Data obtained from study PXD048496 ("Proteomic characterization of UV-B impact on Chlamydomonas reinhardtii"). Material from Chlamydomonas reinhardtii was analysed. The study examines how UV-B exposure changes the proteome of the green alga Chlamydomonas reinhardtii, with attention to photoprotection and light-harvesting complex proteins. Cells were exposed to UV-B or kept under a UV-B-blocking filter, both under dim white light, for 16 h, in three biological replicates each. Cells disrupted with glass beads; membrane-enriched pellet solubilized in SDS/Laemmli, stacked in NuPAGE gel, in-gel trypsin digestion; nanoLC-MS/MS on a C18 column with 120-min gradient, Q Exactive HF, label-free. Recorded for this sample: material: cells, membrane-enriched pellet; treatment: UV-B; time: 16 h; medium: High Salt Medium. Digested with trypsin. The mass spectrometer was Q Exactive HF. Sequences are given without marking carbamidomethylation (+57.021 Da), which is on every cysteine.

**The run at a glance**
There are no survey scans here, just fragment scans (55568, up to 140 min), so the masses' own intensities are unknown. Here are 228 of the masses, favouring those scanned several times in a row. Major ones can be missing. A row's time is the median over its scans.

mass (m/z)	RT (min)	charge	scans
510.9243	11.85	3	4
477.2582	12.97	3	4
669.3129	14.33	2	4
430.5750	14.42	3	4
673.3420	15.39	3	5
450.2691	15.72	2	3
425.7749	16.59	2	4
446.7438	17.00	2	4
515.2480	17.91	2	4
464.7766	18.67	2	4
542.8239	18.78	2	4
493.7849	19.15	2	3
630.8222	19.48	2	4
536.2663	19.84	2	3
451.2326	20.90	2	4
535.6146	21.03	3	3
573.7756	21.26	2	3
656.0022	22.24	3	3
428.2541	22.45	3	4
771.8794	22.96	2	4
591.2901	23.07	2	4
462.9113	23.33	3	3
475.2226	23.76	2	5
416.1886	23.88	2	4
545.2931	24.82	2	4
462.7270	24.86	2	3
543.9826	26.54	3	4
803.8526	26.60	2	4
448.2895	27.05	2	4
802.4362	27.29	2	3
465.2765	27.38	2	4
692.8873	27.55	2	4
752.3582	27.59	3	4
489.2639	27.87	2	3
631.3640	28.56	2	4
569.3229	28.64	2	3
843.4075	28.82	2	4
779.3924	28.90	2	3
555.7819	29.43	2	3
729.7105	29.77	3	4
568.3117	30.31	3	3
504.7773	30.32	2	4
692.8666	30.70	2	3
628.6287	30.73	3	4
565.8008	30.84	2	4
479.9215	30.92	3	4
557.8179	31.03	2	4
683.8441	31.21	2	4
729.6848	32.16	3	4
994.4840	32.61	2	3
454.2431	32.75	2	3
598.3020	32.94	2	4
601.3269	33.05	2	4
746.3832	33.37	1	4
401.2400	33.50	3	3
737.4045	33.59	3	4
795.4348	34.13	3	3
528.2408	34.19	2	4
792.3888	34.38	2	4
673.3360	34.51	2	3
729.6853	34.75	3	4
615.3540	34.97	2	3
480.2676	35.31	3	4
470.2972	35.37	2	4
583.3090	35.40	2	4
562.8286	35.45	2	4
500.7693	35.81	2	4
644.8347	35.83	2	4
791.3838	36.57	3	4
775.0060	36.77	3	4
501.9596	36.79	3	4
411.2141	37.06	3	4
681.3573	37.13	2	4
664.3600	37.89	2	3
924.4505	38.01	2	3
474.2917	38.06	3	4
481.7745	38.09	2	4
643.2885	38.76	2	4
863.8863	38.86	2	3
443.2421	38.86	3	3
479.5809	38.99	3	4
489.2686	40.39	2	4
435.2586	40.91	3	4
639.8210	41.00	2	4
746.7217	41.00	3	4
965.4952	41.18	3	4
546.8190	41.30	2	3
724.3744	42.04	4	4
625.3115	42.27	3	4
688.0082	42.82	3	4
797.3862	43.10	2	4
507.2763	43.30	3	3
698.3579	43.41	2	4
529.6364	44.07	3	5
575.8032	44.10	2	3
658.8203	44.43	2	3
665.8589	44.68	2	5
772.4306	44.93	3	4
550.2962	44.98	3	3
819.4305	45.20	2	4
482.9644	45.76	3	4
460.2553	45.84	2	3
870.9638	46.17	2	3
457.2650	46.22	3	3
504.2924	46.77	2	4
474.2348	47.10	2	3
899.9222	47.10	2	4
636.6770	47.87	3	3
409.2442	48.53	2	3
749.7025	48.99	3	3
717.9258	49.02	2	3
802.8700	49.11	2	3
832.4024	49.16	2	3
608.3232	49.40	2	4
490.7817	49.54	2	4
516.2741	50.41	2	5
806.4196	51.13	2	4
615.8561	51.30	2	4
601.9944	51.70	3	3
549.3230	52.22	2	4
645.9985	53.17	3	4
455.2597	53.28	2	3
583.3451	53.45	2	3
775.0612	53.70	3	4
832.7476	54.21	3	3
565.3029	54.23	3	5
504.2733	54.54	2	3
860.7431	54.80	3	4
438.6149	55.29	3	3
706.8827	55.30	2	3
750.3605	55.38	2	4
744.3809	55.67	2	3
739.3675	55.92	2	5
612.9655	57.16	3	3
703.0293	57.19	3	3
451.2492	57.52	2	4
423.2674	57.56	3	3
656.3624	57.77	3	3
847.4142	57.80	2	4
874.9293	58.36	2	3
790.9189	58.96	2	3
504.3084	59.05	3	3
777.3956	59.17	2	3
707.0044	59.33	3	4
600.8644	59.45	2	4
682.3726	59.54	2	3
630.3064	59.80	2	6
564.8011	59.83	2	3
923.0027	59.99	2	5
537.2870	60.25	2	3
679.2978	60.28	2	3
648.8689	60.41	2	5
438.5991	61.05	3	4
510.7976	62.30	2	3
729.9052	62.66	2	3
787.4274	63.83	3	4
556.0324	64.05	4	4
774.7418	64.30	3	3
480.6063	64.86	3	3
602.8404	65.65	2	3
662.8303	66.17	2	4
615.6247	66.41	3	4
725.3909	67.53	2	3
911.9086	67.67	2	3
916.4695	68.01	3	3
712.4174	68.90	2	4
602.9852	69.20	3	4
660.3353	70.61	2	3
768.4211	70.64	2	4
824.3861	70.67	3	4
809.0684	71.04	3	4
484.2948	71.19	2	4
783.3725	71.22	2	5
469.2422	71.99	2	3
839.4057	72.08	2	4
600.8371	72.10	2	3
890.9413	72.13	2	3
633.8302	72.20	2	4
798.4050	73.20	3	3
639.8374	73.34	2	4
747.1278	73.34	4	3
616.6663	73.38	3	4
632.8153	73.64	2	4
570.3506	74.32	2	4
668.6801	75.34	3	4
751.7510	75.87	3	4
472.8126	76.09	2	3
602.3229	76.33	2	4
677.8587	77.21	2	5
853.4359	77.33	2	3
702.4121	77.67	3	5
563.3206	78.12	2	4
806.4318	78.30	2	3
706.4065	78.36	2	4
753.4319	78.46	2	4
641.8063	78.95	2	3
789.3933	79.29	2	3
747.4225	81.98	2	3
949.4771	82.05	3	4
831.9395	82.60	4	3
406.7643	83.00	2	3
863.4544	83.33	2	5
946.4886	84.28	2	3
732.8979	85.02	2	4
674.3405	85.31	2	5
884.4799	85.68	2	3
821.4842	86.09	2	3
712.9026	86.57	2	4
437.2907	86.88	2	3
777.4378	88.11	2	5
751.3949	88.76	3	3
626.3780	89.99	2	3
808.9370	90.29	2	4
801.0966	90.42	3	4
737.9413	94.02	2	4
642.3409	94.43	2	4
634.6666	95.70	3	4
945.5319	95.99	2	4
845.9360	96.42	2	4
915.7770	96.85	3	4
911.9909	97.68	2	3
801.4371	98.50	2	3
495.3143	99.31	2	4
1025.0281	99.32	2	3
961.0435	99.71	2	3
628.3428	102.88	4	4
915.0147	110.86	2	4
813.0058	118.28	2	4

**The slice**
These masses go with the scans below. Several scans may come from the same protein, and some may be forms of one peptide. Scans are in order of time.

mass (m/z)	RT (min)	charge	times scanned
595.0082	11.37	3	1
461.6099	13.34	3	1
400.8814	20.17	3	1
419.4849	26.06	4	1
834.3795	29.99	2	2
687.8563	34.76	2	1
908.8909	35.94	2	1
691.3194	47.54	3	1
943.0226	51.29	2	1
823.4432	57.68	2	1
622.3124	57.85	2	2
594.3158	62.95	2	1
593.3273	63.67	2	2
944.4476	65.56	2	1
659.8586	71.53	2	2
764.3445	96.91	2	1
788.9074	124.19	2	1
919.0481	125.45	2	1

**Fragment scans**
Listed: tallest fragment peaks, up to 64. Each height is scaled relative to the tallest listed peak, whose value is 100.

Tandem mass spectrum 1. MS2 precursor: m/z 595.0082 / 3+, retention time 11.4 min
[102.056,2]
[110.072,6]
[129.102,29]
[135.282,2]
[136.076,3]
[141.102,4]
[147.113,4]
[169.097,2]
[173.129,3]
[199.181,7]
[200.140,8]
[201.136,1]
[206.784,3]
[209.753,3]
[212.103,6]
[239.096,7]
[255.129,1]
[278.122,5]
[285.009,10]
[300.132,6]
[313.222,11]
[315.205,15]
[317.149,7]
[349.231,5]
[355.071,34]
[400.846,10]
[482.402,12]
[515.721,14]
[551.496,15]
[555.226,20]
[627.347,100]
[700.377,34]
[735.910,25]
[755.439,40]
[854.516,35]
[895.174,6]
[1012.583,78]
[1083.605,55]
Matched peaks: 129.102 is y1-18, 141.102 is PA-28 internal, 147.113 is y1, 169.097 is PA internal, 200.140 is b2, 212.103 is PN internal, 313.222 is b3, 315.205 is y3, 627.347 is y6, 700.377 is y15^2+, 735.910 is y16^2+, 755.439 is y7, 854.516 is y8, 1012.583 is y10, 1083.605 is y11
Top candidate: AKLASSAAASAVKPNTPAK (confidence 0.99)
From: NTF2 domain-containing protein (CHLRE_02g092400v5, A0A2K3E1D1)

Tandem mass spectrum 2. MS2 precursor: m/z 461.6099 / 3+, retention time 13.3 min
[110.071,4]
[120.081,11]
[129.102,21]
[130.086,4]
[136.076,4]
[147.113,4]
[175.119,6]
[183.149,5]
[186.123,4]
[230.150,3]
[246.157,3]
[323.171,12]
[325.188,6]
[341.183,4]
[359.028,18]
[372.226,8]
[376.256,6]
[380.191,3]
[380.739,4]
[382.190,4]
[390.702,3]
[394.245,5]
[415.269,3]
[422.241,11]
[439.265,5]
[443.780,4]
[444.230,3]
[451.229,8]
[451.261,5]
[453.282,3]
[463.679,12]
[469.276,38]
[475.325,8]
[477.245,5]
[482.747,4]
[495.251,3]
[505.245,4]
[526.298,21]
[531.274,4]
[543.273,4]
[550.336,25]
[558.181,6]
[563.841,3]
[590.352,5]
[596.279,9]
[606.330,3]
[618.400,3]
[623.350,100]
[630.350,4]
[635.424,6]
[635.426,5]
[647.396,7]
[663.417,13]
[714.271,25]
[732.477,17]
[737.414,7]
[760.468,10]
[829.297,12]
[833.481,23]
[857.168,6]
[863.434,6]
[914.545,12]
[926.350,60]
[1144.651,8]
Matched peaks: 129.102 is y1-18, 130.086 is y1-17, 147.113 is y1, 323.171 is b3, 325.188 is PQV internal, 372.226 is y3, 380.191 is GPPQ internal, 380.739 is b7^2+, 394.245 is a4, 422.241 is b4, 453.282 is PQVK internal, 469.276 is y4, 477.245 is PGPPQ internal, 526.298 is y5, 550.336 is b5, 606.330 is y6-17, 623.350 is y6, 663.417 is PQVKPL internal, 732.477 is a7, 760.468 is b7, 833.481 is y8, 914.545 is b9
Top candidate: PPQVKPLPGPPQK (confidence 0.99)
From: CRAL-TRIO domain-containing protein (CHLRE_12g527050v5, A0A2K3D4I8)

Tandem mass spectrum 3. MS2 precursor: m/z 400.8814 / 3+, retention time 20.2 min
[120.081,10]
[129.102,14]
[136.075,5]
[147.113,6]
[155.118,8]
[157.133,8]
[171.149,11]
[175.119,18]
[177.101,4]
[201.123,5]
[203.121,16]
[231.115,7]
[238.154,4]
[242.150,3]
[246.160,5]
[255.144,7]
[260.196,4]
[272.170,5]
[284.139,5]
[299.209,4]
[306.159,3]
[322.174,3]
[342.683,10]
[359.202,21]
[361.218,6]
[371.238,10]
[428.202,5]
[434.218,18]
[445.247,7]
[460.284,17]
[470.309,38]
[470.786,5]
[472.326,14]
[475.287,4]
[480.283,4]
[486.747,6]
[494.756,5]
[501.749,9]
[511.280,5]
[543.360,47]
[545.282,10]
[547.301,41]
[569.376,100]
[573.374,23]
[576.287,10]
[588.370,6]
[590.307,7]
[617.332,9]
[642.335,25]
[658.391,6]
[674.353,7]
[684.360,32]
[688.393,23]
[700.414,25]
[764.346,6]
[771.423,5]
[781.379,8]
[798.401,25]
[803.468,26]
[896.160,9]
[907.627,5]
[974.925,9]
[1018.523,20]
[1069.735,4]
Matched peaks: 120.081 is imm F, 171.149 is a2, 175.119 is y1, 238.154 is b3-18, 306.159 is y2, 342.683 is y5^2+, 434.218 is y3, 501.749 is y8^2+, 547.301 is y4, 684.360 is y5, 781.379 is y6-17, 798.401 is y6
Top candidate: VVGFNHIQMR (confidence 0.99)
From: Elongation factor Tu, chloroplastic (tufA, P17746)

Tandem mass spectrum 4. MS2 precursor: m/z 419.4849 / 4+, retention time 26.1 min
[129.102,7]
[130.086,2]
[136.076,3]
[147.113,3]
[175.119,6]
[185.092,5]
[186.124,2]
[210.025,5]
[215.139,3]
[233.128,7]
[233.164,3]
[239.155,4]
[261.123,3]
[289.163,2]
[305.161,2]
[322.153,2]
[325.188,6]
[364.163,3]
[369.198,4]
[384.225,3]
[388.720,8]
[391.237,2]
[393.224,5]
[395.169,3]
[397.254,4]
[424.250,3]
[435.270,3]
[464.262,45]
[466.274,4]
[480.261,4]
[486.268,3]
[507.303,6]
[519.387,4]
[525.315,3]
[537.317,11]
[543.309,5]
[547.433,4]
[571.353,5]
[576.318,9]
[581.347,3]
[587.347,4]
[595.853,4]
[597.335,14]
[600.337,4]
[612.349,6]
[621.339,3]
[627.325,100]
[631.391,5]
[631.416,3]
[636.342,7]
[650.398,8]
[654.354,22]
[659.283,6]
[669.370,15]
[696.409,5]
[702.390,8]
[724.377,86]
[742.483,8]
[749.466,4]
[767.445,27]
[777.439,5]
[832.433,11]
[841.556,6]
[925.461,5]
Matched peaks: 129.102 is y1-18, 130.086 is y1-17, 147.113 is y1, 185.092 is a2, 384.225 is y6^2+, 397.254 is y3, 507.303 is y4-18, 525.315 is y4, 595.853 is y10^2+, 636.342 is y5-18, 654.354 is y5, 767.445 is y6
Top candidate: DPSGKPINVLEQHIK (confidence 0.90)
From: UDP-arabinopyranose mutase (EZY11, A2PZC2)

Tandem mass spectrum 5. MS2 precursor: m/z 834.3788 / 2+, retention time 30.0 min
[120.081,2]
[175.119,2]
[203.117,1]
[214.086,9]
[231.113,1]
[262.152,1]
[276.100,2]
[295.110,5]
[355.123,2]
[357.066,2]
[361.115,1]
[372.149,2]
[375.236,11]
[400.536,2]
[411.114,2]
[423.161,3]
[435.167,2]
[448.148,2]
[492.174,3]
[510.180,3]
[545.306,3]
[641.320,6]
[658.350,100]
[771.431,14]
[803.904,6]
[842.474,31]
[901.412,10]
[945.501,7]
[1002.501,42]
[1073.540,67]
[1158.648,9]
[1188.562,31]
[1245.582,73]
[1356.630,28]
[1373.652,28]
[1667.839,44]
Matched peaks: 120.081 is imm F, 175.119 is y1, 231.113 is b2-64, 262.152 is y2, 276.100 is M(ox)Q internal, 295.110 is b2, 372.149 is QGDA internal, 375.236 is y3, 423.161 is b3, 448.148 is M(ox)QGD internal, 641.320 is y6-17, 658.350 is y6, 771.431 is y7, 842.474 is y8, 1002.501 is y9, 1073.540 is y10, 1188.562 is y11, 1245.582 is y12, 1356.630 is y13-17, 1373.652 is y13
Top candidate: FM(ox)QGDACALPADLSR (confidence 0.99)
From: Methyltransferase type 11 domain-containing protein (CHLRE_12g503650v5, A8IJL8)

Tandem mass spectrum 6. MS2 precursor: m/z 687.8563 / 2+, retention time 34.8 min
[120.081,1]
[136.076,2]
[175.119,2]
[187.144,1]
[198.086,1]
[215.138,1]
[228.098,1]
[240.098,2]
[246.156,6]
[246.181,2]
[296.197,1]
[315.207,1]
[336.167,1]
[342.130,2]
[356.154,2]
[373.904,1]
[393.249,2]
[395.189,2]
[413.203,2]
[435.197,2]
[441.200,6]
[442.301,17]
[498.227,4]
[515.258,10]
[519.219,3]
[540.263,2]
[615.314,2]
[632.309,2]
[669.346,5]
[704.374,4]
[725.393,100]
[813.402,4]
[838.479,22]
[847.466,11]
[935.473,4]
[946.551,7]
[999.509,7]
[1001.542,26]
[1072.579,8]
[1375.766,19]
Matched peaks: 136.076 is imm Y, 175.119 is y1, 198.086 is b3-18, 246.156 is y2, 356.154 is b5-18, 498.227 is y5-17, 515.258 is y5, 519.219 is b6-18, 632.309 is b7-18, 725.393 is y7, 838.479 is y8, 1001.542 is y9, 1072.579 is y10
Top candidate: GTGSAYLPLPGDAR (confidence 0.99)
From: Isopropylmalate dehydrogenase-like domain-containing protein (CHLRE_17g728800v5, A8J6V1)

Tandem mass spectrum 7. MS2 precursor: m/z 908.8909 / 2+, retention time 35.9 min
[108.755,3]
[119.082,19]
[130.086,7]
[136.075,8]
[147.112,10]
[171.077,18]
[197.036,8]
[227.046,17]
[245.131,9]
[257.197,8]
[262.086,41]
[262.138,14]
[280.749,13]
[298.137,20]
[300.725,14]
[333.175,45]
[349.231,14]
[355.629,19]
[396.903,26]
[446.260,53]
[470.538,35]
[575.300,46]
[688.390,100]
Matched peaks: 130.086 is y1-17, 136.075 is imm Y, 147.112 is y1, 262.086 is b2, 262.138 is y2, 333.175 is y3, 446.260 is y4, 575.300 is y5, 688.390 is y6
Top candidate: TCTNAEECYIELADK (confidence 0.99)
From: UDP-arabinopyranose mutase (EZY11, A2PZC2)

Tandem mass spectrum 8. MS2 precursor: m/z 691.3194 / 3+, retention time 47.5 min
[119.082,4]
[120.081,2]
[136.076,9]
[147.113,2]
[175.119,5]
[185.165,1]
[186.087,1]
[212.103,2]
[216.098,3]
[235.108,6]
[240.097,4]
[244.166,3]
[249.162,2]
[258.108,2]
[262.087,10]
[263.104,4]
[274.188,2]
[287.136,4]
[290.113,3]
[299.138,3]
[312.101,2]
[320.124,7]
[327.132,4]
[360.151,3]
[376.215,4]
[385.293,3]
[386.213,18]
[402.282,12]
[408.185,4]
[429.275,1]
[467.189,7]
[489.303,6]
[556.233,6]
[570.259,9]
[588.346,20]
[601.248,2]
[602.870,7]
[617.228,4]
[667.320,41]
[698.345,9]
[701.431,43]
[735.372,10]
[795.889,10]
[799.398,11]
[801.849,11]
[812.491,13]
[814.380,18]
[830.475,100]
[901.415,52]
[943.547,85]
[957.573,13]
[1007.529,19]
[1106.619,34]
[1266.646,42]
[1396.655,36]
Compared with scan 7, this peptide measures about 255.17 Da heavier. The peaks in common include that scan's b2. Shifted by that mass: scan 7's y1 to 402.282 (y3 here), y3 to 588.346 (y5 here), y4 to 701.431 (y6 here), y5 to 830.475 (y7 here), y6 to 943.547 (y8 here).
Matched peaks: 136.076 is imm Y, 175.119 is y1, 186.087 is NA internal, 216.098 is TN internal, 262.087 is b2, 274.188 is y2, 287.136 is TNA internal, 402.282 is y3, 588.346 is y5, 698.345 is y11^2+, 701.431 is y6, 830.475 is y7, 943.547 is y8, 1106.619 is y9, 1266.646 is y10
Top candidate: TCTNAEECYIELADKVR (confidence 0.99)
From: UDP-arabinopyranose mutase (EZY11, A2PZC2)

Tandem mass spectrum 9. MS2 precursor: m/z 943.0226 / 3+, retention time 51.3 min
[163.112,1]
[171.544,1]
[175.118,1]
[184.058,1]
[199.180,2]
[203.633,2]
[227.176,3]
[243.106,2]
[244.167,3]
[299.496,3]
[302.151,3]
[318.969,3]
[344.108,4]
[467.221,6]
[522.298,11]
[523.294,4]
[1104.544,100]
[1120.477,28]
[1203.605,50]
Matched peaks: -
Top candidate: none found

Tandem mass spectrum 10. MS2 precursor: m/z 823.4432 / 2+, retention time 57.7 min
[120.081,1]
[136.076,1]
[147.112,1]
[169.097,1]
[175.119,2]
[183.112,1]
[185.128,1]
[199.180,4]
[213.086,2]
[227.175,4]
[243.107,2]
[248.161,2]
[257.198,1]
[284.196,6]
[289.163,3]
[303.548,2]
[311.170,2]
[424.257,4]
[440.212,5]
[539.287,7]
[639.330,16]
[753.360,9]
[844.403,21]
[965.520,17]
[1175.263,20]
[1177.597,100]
Matched peaks: 136.076 is imm Y, 147.112 is y1, 199.180 is a2, 213.086 is PD internal, 227.175 is b2, 243.107 is GAN internal, 248.161 is y2, 284.196 is b3, 440.212 is NPDI internal, 639.330 is y5, 965.520 is y8, 1177.597 is y10
Top candidate: ILGANPDINVYDITK (confidence 0.99)
From: Carboxypeptidase (CHLRE_06g279400v5, A8J1Y2)

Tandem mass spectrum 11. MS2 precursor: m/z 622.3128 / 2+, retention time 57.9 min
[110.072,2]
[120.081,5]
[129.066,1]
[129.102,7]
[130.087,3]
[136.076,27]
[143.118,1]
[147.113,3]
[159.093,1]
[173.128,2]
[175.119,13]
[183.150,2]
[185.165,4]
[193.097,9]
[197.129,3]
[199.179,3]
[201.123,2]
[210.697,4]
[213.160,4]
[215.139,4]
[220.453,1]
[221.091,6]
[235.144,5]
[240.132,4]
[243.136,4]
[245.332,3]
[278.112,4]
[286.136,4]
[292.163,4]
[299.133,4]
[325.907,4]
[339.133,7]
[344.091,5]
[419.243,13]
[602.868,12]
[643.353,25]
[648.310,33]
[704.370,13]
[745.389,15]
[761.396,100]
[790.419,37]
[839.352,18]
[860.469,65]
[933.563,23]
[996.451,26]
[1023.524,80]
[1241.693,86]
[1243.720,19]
Matched peaks: 136.076 is imm Y, 175.119 is y1, 185.165 is VL-28 internal, 193.097 is a2, 213.160 is VL internal, 221.091 is b2, 419.243 is y3, 648.310 is y5, 761.396 is y6, 860.469 is y7, 1023.524 is y8
Top candidate: GYYVLNDMLR (confidence 0.99)
From: NTF2 domain-containing protein (CHLRE_02g092400v5, A0A2K3E1D1)

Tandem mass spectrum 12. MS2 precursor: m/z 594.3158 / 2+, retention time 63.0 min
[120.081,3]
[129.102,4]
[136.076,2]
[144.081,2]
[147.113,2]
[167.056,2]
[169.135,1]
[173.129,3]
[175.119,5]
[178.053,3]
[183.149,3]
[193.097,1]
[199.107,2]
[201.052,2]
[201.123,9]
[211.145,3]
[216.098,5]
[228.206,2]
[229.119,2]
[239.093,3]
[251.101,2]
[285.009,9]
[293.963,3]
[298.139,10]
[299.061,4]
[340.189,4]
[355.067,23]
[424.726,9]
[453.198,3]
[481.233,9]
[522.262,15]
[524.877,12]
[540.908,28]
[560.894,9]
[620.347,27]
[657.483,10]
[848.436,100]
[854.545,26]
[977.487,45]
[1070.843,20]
Matched peaks: 120.081 is imm F, 175.119 is y1, 183.149 is a2, 211.145 is b2, 340.189 is b3, 424.726 is y7^2+, 620.347 is y5, 848.436 is y7, 977.487 is y8
Top candidate: LPEPMAFLNR (confidence 0.90)
From: Methyltransferase type 11 domain-containing protein (CHLRE_12g503650v5, A8IJL8)

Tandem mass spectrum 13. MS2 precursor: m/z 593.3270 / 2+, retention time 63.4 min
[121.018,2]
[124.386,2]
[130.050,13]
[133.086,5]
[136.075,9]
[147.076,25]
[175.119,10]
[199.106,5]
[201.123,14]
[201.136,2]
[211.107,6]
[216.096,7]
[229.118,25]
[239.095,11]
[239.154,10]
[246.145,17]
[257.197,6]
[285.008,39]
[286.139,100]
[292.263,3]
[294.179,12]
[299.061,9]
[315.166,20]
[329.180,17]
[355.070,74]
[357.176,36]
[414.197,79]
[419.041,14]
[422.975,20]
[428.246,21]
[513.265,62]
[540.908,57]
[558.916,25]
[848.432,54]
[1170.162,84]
Matched peaks: 130.050 is b1, 147.076 is y1, 201.123 is a2, 211.107 is b2-18, 216.096 is TN internal, 229.118 is b2, 246.145 is y2, 286.139 is b3, 315.166 is VTN internal, 329.180 is a4, 357.176 is b4, 414.197 is b5, 513.265 is b6
Top candidate: (fo)-TVGAGVVTNIVQ (confidence 0.90)
From: Elongation factor Tu, chloroplastic (tufA, P17746)

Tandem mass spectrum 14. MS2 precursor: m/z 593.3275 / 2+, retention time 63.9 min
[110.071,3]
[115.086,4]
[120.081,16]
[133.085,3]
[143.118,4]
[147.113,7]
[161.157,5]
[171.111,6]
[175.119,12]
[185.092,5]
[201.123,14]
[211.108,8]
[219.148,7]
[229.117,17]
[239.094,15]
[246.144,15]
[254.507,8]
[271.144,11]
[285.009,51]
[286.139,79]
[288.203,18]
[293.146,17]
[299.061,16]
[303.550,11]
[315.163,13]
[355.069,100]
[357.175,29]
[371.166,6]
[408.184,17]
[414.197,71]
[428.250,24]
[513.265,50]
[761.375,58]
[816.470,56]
Same precursor as scan 13. Shared peaks include scan 13's b2, b3, b4, b5, b6 and y2.
Matched peaks: 201.123 is a2, 211.108 is b2-18, 229.117 is b2, 246.144 is y2, 286.139 is b3, 315.163 is VTN internal, 357.175 is b4, 414.197 is b5, 428.250 is VTNI internal, 513.265 is b6
Top candidate: (fo)-TVGAGVVTNIVQ (confidence 0.90)
From: Elongation factor Tu, chloroplastic (tufA, P17746)

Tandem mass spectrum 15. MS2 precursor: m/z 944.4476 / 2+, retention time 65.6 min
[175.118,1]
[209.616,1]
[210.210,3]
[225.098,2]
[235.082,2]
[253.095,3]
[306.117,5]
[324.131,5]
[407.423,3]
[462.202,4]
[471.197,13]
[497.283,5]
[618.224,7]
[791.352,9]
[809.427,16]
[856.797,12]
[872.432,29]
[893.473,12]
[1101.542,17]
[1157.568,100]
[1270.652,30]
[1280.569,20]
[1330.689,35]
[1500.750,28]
Matched peaks: 175.118 is y1, 225.098 is a2, 235.082 is b2-18, 253.095 is b2, 306.117 is b3-18, 324.131 is b3, 471.197 is b4, 809.427 is y6, 1157.568 is y9, 1270.652 is y10, 1500.750 is y12-64
Top candidate: (fo)-HSAFM(ox)IGYQPQFYVR (confidence 0.90)
From: Elongation factor Tu, chloroplastic (tufA, P17746)

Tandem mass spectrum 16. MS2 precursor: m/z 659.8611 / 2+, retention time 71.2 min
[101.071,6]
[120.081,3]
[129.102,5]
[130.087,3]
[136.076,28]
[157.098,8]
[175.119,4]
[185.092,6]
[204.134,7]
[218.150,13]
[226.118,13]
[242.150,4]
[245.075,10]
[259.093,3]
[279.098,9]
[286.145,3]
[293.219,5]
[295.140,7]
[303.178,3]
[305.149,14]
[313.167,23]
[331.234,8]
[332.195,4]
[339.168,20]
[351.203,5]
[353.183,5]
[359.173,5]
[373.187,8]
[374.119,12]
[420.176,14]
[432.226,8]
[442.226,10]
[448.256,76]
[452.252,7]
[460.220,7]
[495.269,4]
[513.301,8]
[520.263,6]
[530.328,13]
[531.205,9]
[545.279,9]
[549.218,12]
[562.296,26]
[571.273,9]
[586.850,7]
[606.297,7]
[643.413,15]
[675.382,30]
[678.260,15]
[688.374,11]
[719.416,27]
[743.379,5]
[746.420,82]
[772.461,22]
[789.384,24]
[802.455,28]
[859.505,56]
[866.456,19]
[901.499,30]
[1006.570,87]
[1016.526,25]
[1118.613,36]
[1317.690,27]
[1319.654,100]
Matched peaks: 101.071 is imm Q, 120.081 is imm F, 129.102 is y1-18, 130.087 is y1-17, 157.098 is a2, 185.092 is b2, 204.134 is y2, 295.140 is b3-18, 332.195 is FLA internal, 351.203 is y3, 359.173 is NPF internal, 373.187 is PQF internal, 432.226 is a4, 448.256 is y4, 460.220 is b4, 562.296 is y5, 675.382 is y6, 746.420 is y7, 859.505 is y8, 1006.570 is y9
Top candidate: SPQFLAINPFGK (confidence 0.99)
From: Uncharacterized protein (CHLRE_13g584850v5, A8HUC9)

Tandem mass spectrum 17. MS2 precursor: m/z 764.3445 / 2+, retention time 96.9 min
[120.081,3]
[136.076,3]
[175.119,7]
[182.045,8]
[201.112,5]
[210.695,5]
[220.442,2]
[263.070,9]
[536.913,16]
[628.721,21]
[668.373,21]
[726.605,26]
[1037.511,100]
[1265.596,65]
Matched peaks: 120.081 is imm F, 136.076 is imm Y, 175.119 is y1, 263.070 is b2, 1037.511 is y7, 1265.596 is y9
Top candidate: DM(ox)LDFLYEFYR (confidence 0.90)
From: Carboxypeptidase (CHLRE_06g279400v5, A8J1Y2)

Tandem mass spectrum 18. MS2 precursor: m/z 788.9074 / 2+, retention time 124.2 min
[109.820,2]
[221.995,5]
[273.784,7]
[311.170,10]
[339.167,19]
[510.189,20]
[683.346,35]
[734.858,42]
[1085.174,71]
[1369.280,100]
Matched peaks: 311.170 is a4, 339.167 is b4, 683.346 is y5
Top candidate: (pyro)-QGVALDDLVYIMTR (confidence 0.60); else anything else (confidence 0.40)
From: Mce/MlaD domain-containing protein (CHLRE_16g694400v5, A0A2K3CSB1), if the peptide is right

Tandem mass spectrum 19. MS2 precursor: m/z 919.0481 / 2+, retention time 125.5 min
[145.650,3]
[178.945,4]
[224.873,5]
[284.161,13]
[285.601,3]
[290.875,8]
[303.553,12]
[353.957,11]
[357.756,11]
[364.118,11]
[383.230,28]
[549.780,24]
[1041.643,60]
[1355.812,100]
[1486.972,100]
Matched peaks: 284.161 is b3, 383.230 is b4, 1041.643 is y10, 1355.812 is y14
Top candidate: (ac)-AGIVVGSVAGAGLTLLIQR (confidence 0.60); else anything else (confidence 0.40)
From: Methyltransferase type 11 domain-containing protein (CHLRE_12g503650v5, A8IJL8), if the peptide is right

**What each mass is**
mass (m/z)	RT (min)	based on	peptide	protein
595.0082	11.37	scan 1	AKLASSAAASAVKPNTPAK	NTF2 domain-containing protein (A0A2K3E1D1)
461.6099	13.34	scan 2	PPQVKPLPGPPQK	CRAL-TRIO domain-containing protein (A0A2K3D4I8)
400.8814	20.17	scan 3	VVGFNHIQMR	tufA
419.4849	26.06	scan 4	DPSGKPINVLEQHIK	EZY11
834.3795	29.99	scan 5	FM(ox)QGDACALPADLSR	Methyltransferase type 11 domain-containing protein (A8IJL8)
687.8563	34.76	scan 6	GTGSAYLPLPGDAR	Isopropylmalate dehydrogenase-like domain-containing protein (A8J6V1)
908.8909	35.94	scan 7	TCTNAEECYIELADK	EZY11
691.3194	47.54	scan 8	TCTNAEECYIELADKVR	EZY11
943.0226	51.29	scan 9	no label	-
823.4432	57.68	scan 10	ILGANPDINVYDITK	Carboxypeptidase (A8J1Y2)
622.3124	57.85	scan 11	GYYVLNDMLR	NTF2 domain-containing protein (A0A2K3E1D1)
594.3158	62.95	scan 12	LPEPMAFLNR	Methyltransferase type 11 domain-containing protein (A8IJL8)
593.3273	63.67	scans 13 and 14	(fo)-TVGAGVVTNIVQ	tufA
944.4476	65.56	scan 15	(fo)-HSAFM(ox)IGYQPQFYVR	tufA
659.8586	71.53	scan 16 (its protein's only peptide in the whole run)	SPQFLAINPFGK	Uncharacterized protein (A8HUC9) (rests on one peptide)
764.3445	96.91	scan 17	DM(ox)LDFLYEFYR	Carboxypeptidase (A8J1Y2)
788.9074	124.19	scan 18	(pyro)-QGVALDDLVYIMTR (uncertain)	Mce/MlaD domain-containing protein (A0A2K3CSB1), if the peptide is right
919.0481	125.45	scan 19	(ac)-AGIVVGSVAGAGLTLLIQR (uncertain)	Methyltransferase type 11 domain-containing protein (A8IJL8), if the peptide is right

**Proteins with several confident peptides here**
- Scans 1 and 11: 2 peptides of NTF2 domain-containing protein (CHLRE_02g092400v5, A0A2K3E1D1). These scans cover residues 120-129 and 276-294 of its 537 residues.
- Scans 3, 13, 14 and 15: 3 peptides of Elongation factor Tu, chloroplastic (tufA, P17746). These scans cover residues 330-344, 352-361 and 407-418 of its 418 residues.
- Scans 4, 7 and 8: 3 peptides of UDP-arabinopyranose mutase (EZY11, A2PZC2). These scans cover residues 105-119 and 295-311 of its 344 residues.
- Scans 5 and 12: 2 peptides of Methyltransferase type 11 domain-containing protein (CHLRE_12g503650v5, A8IJL8). These scans cover residues 182-196 and 209-218 of its 308 residues. Scan 19 may belong here too.
- Scans 10 and 17: 2 peptides of Carboxypeptidase (CHLRE_06g279400v5, A8J1Y2). These scans cover residues 159-169 and 288-302 of its 571 residues.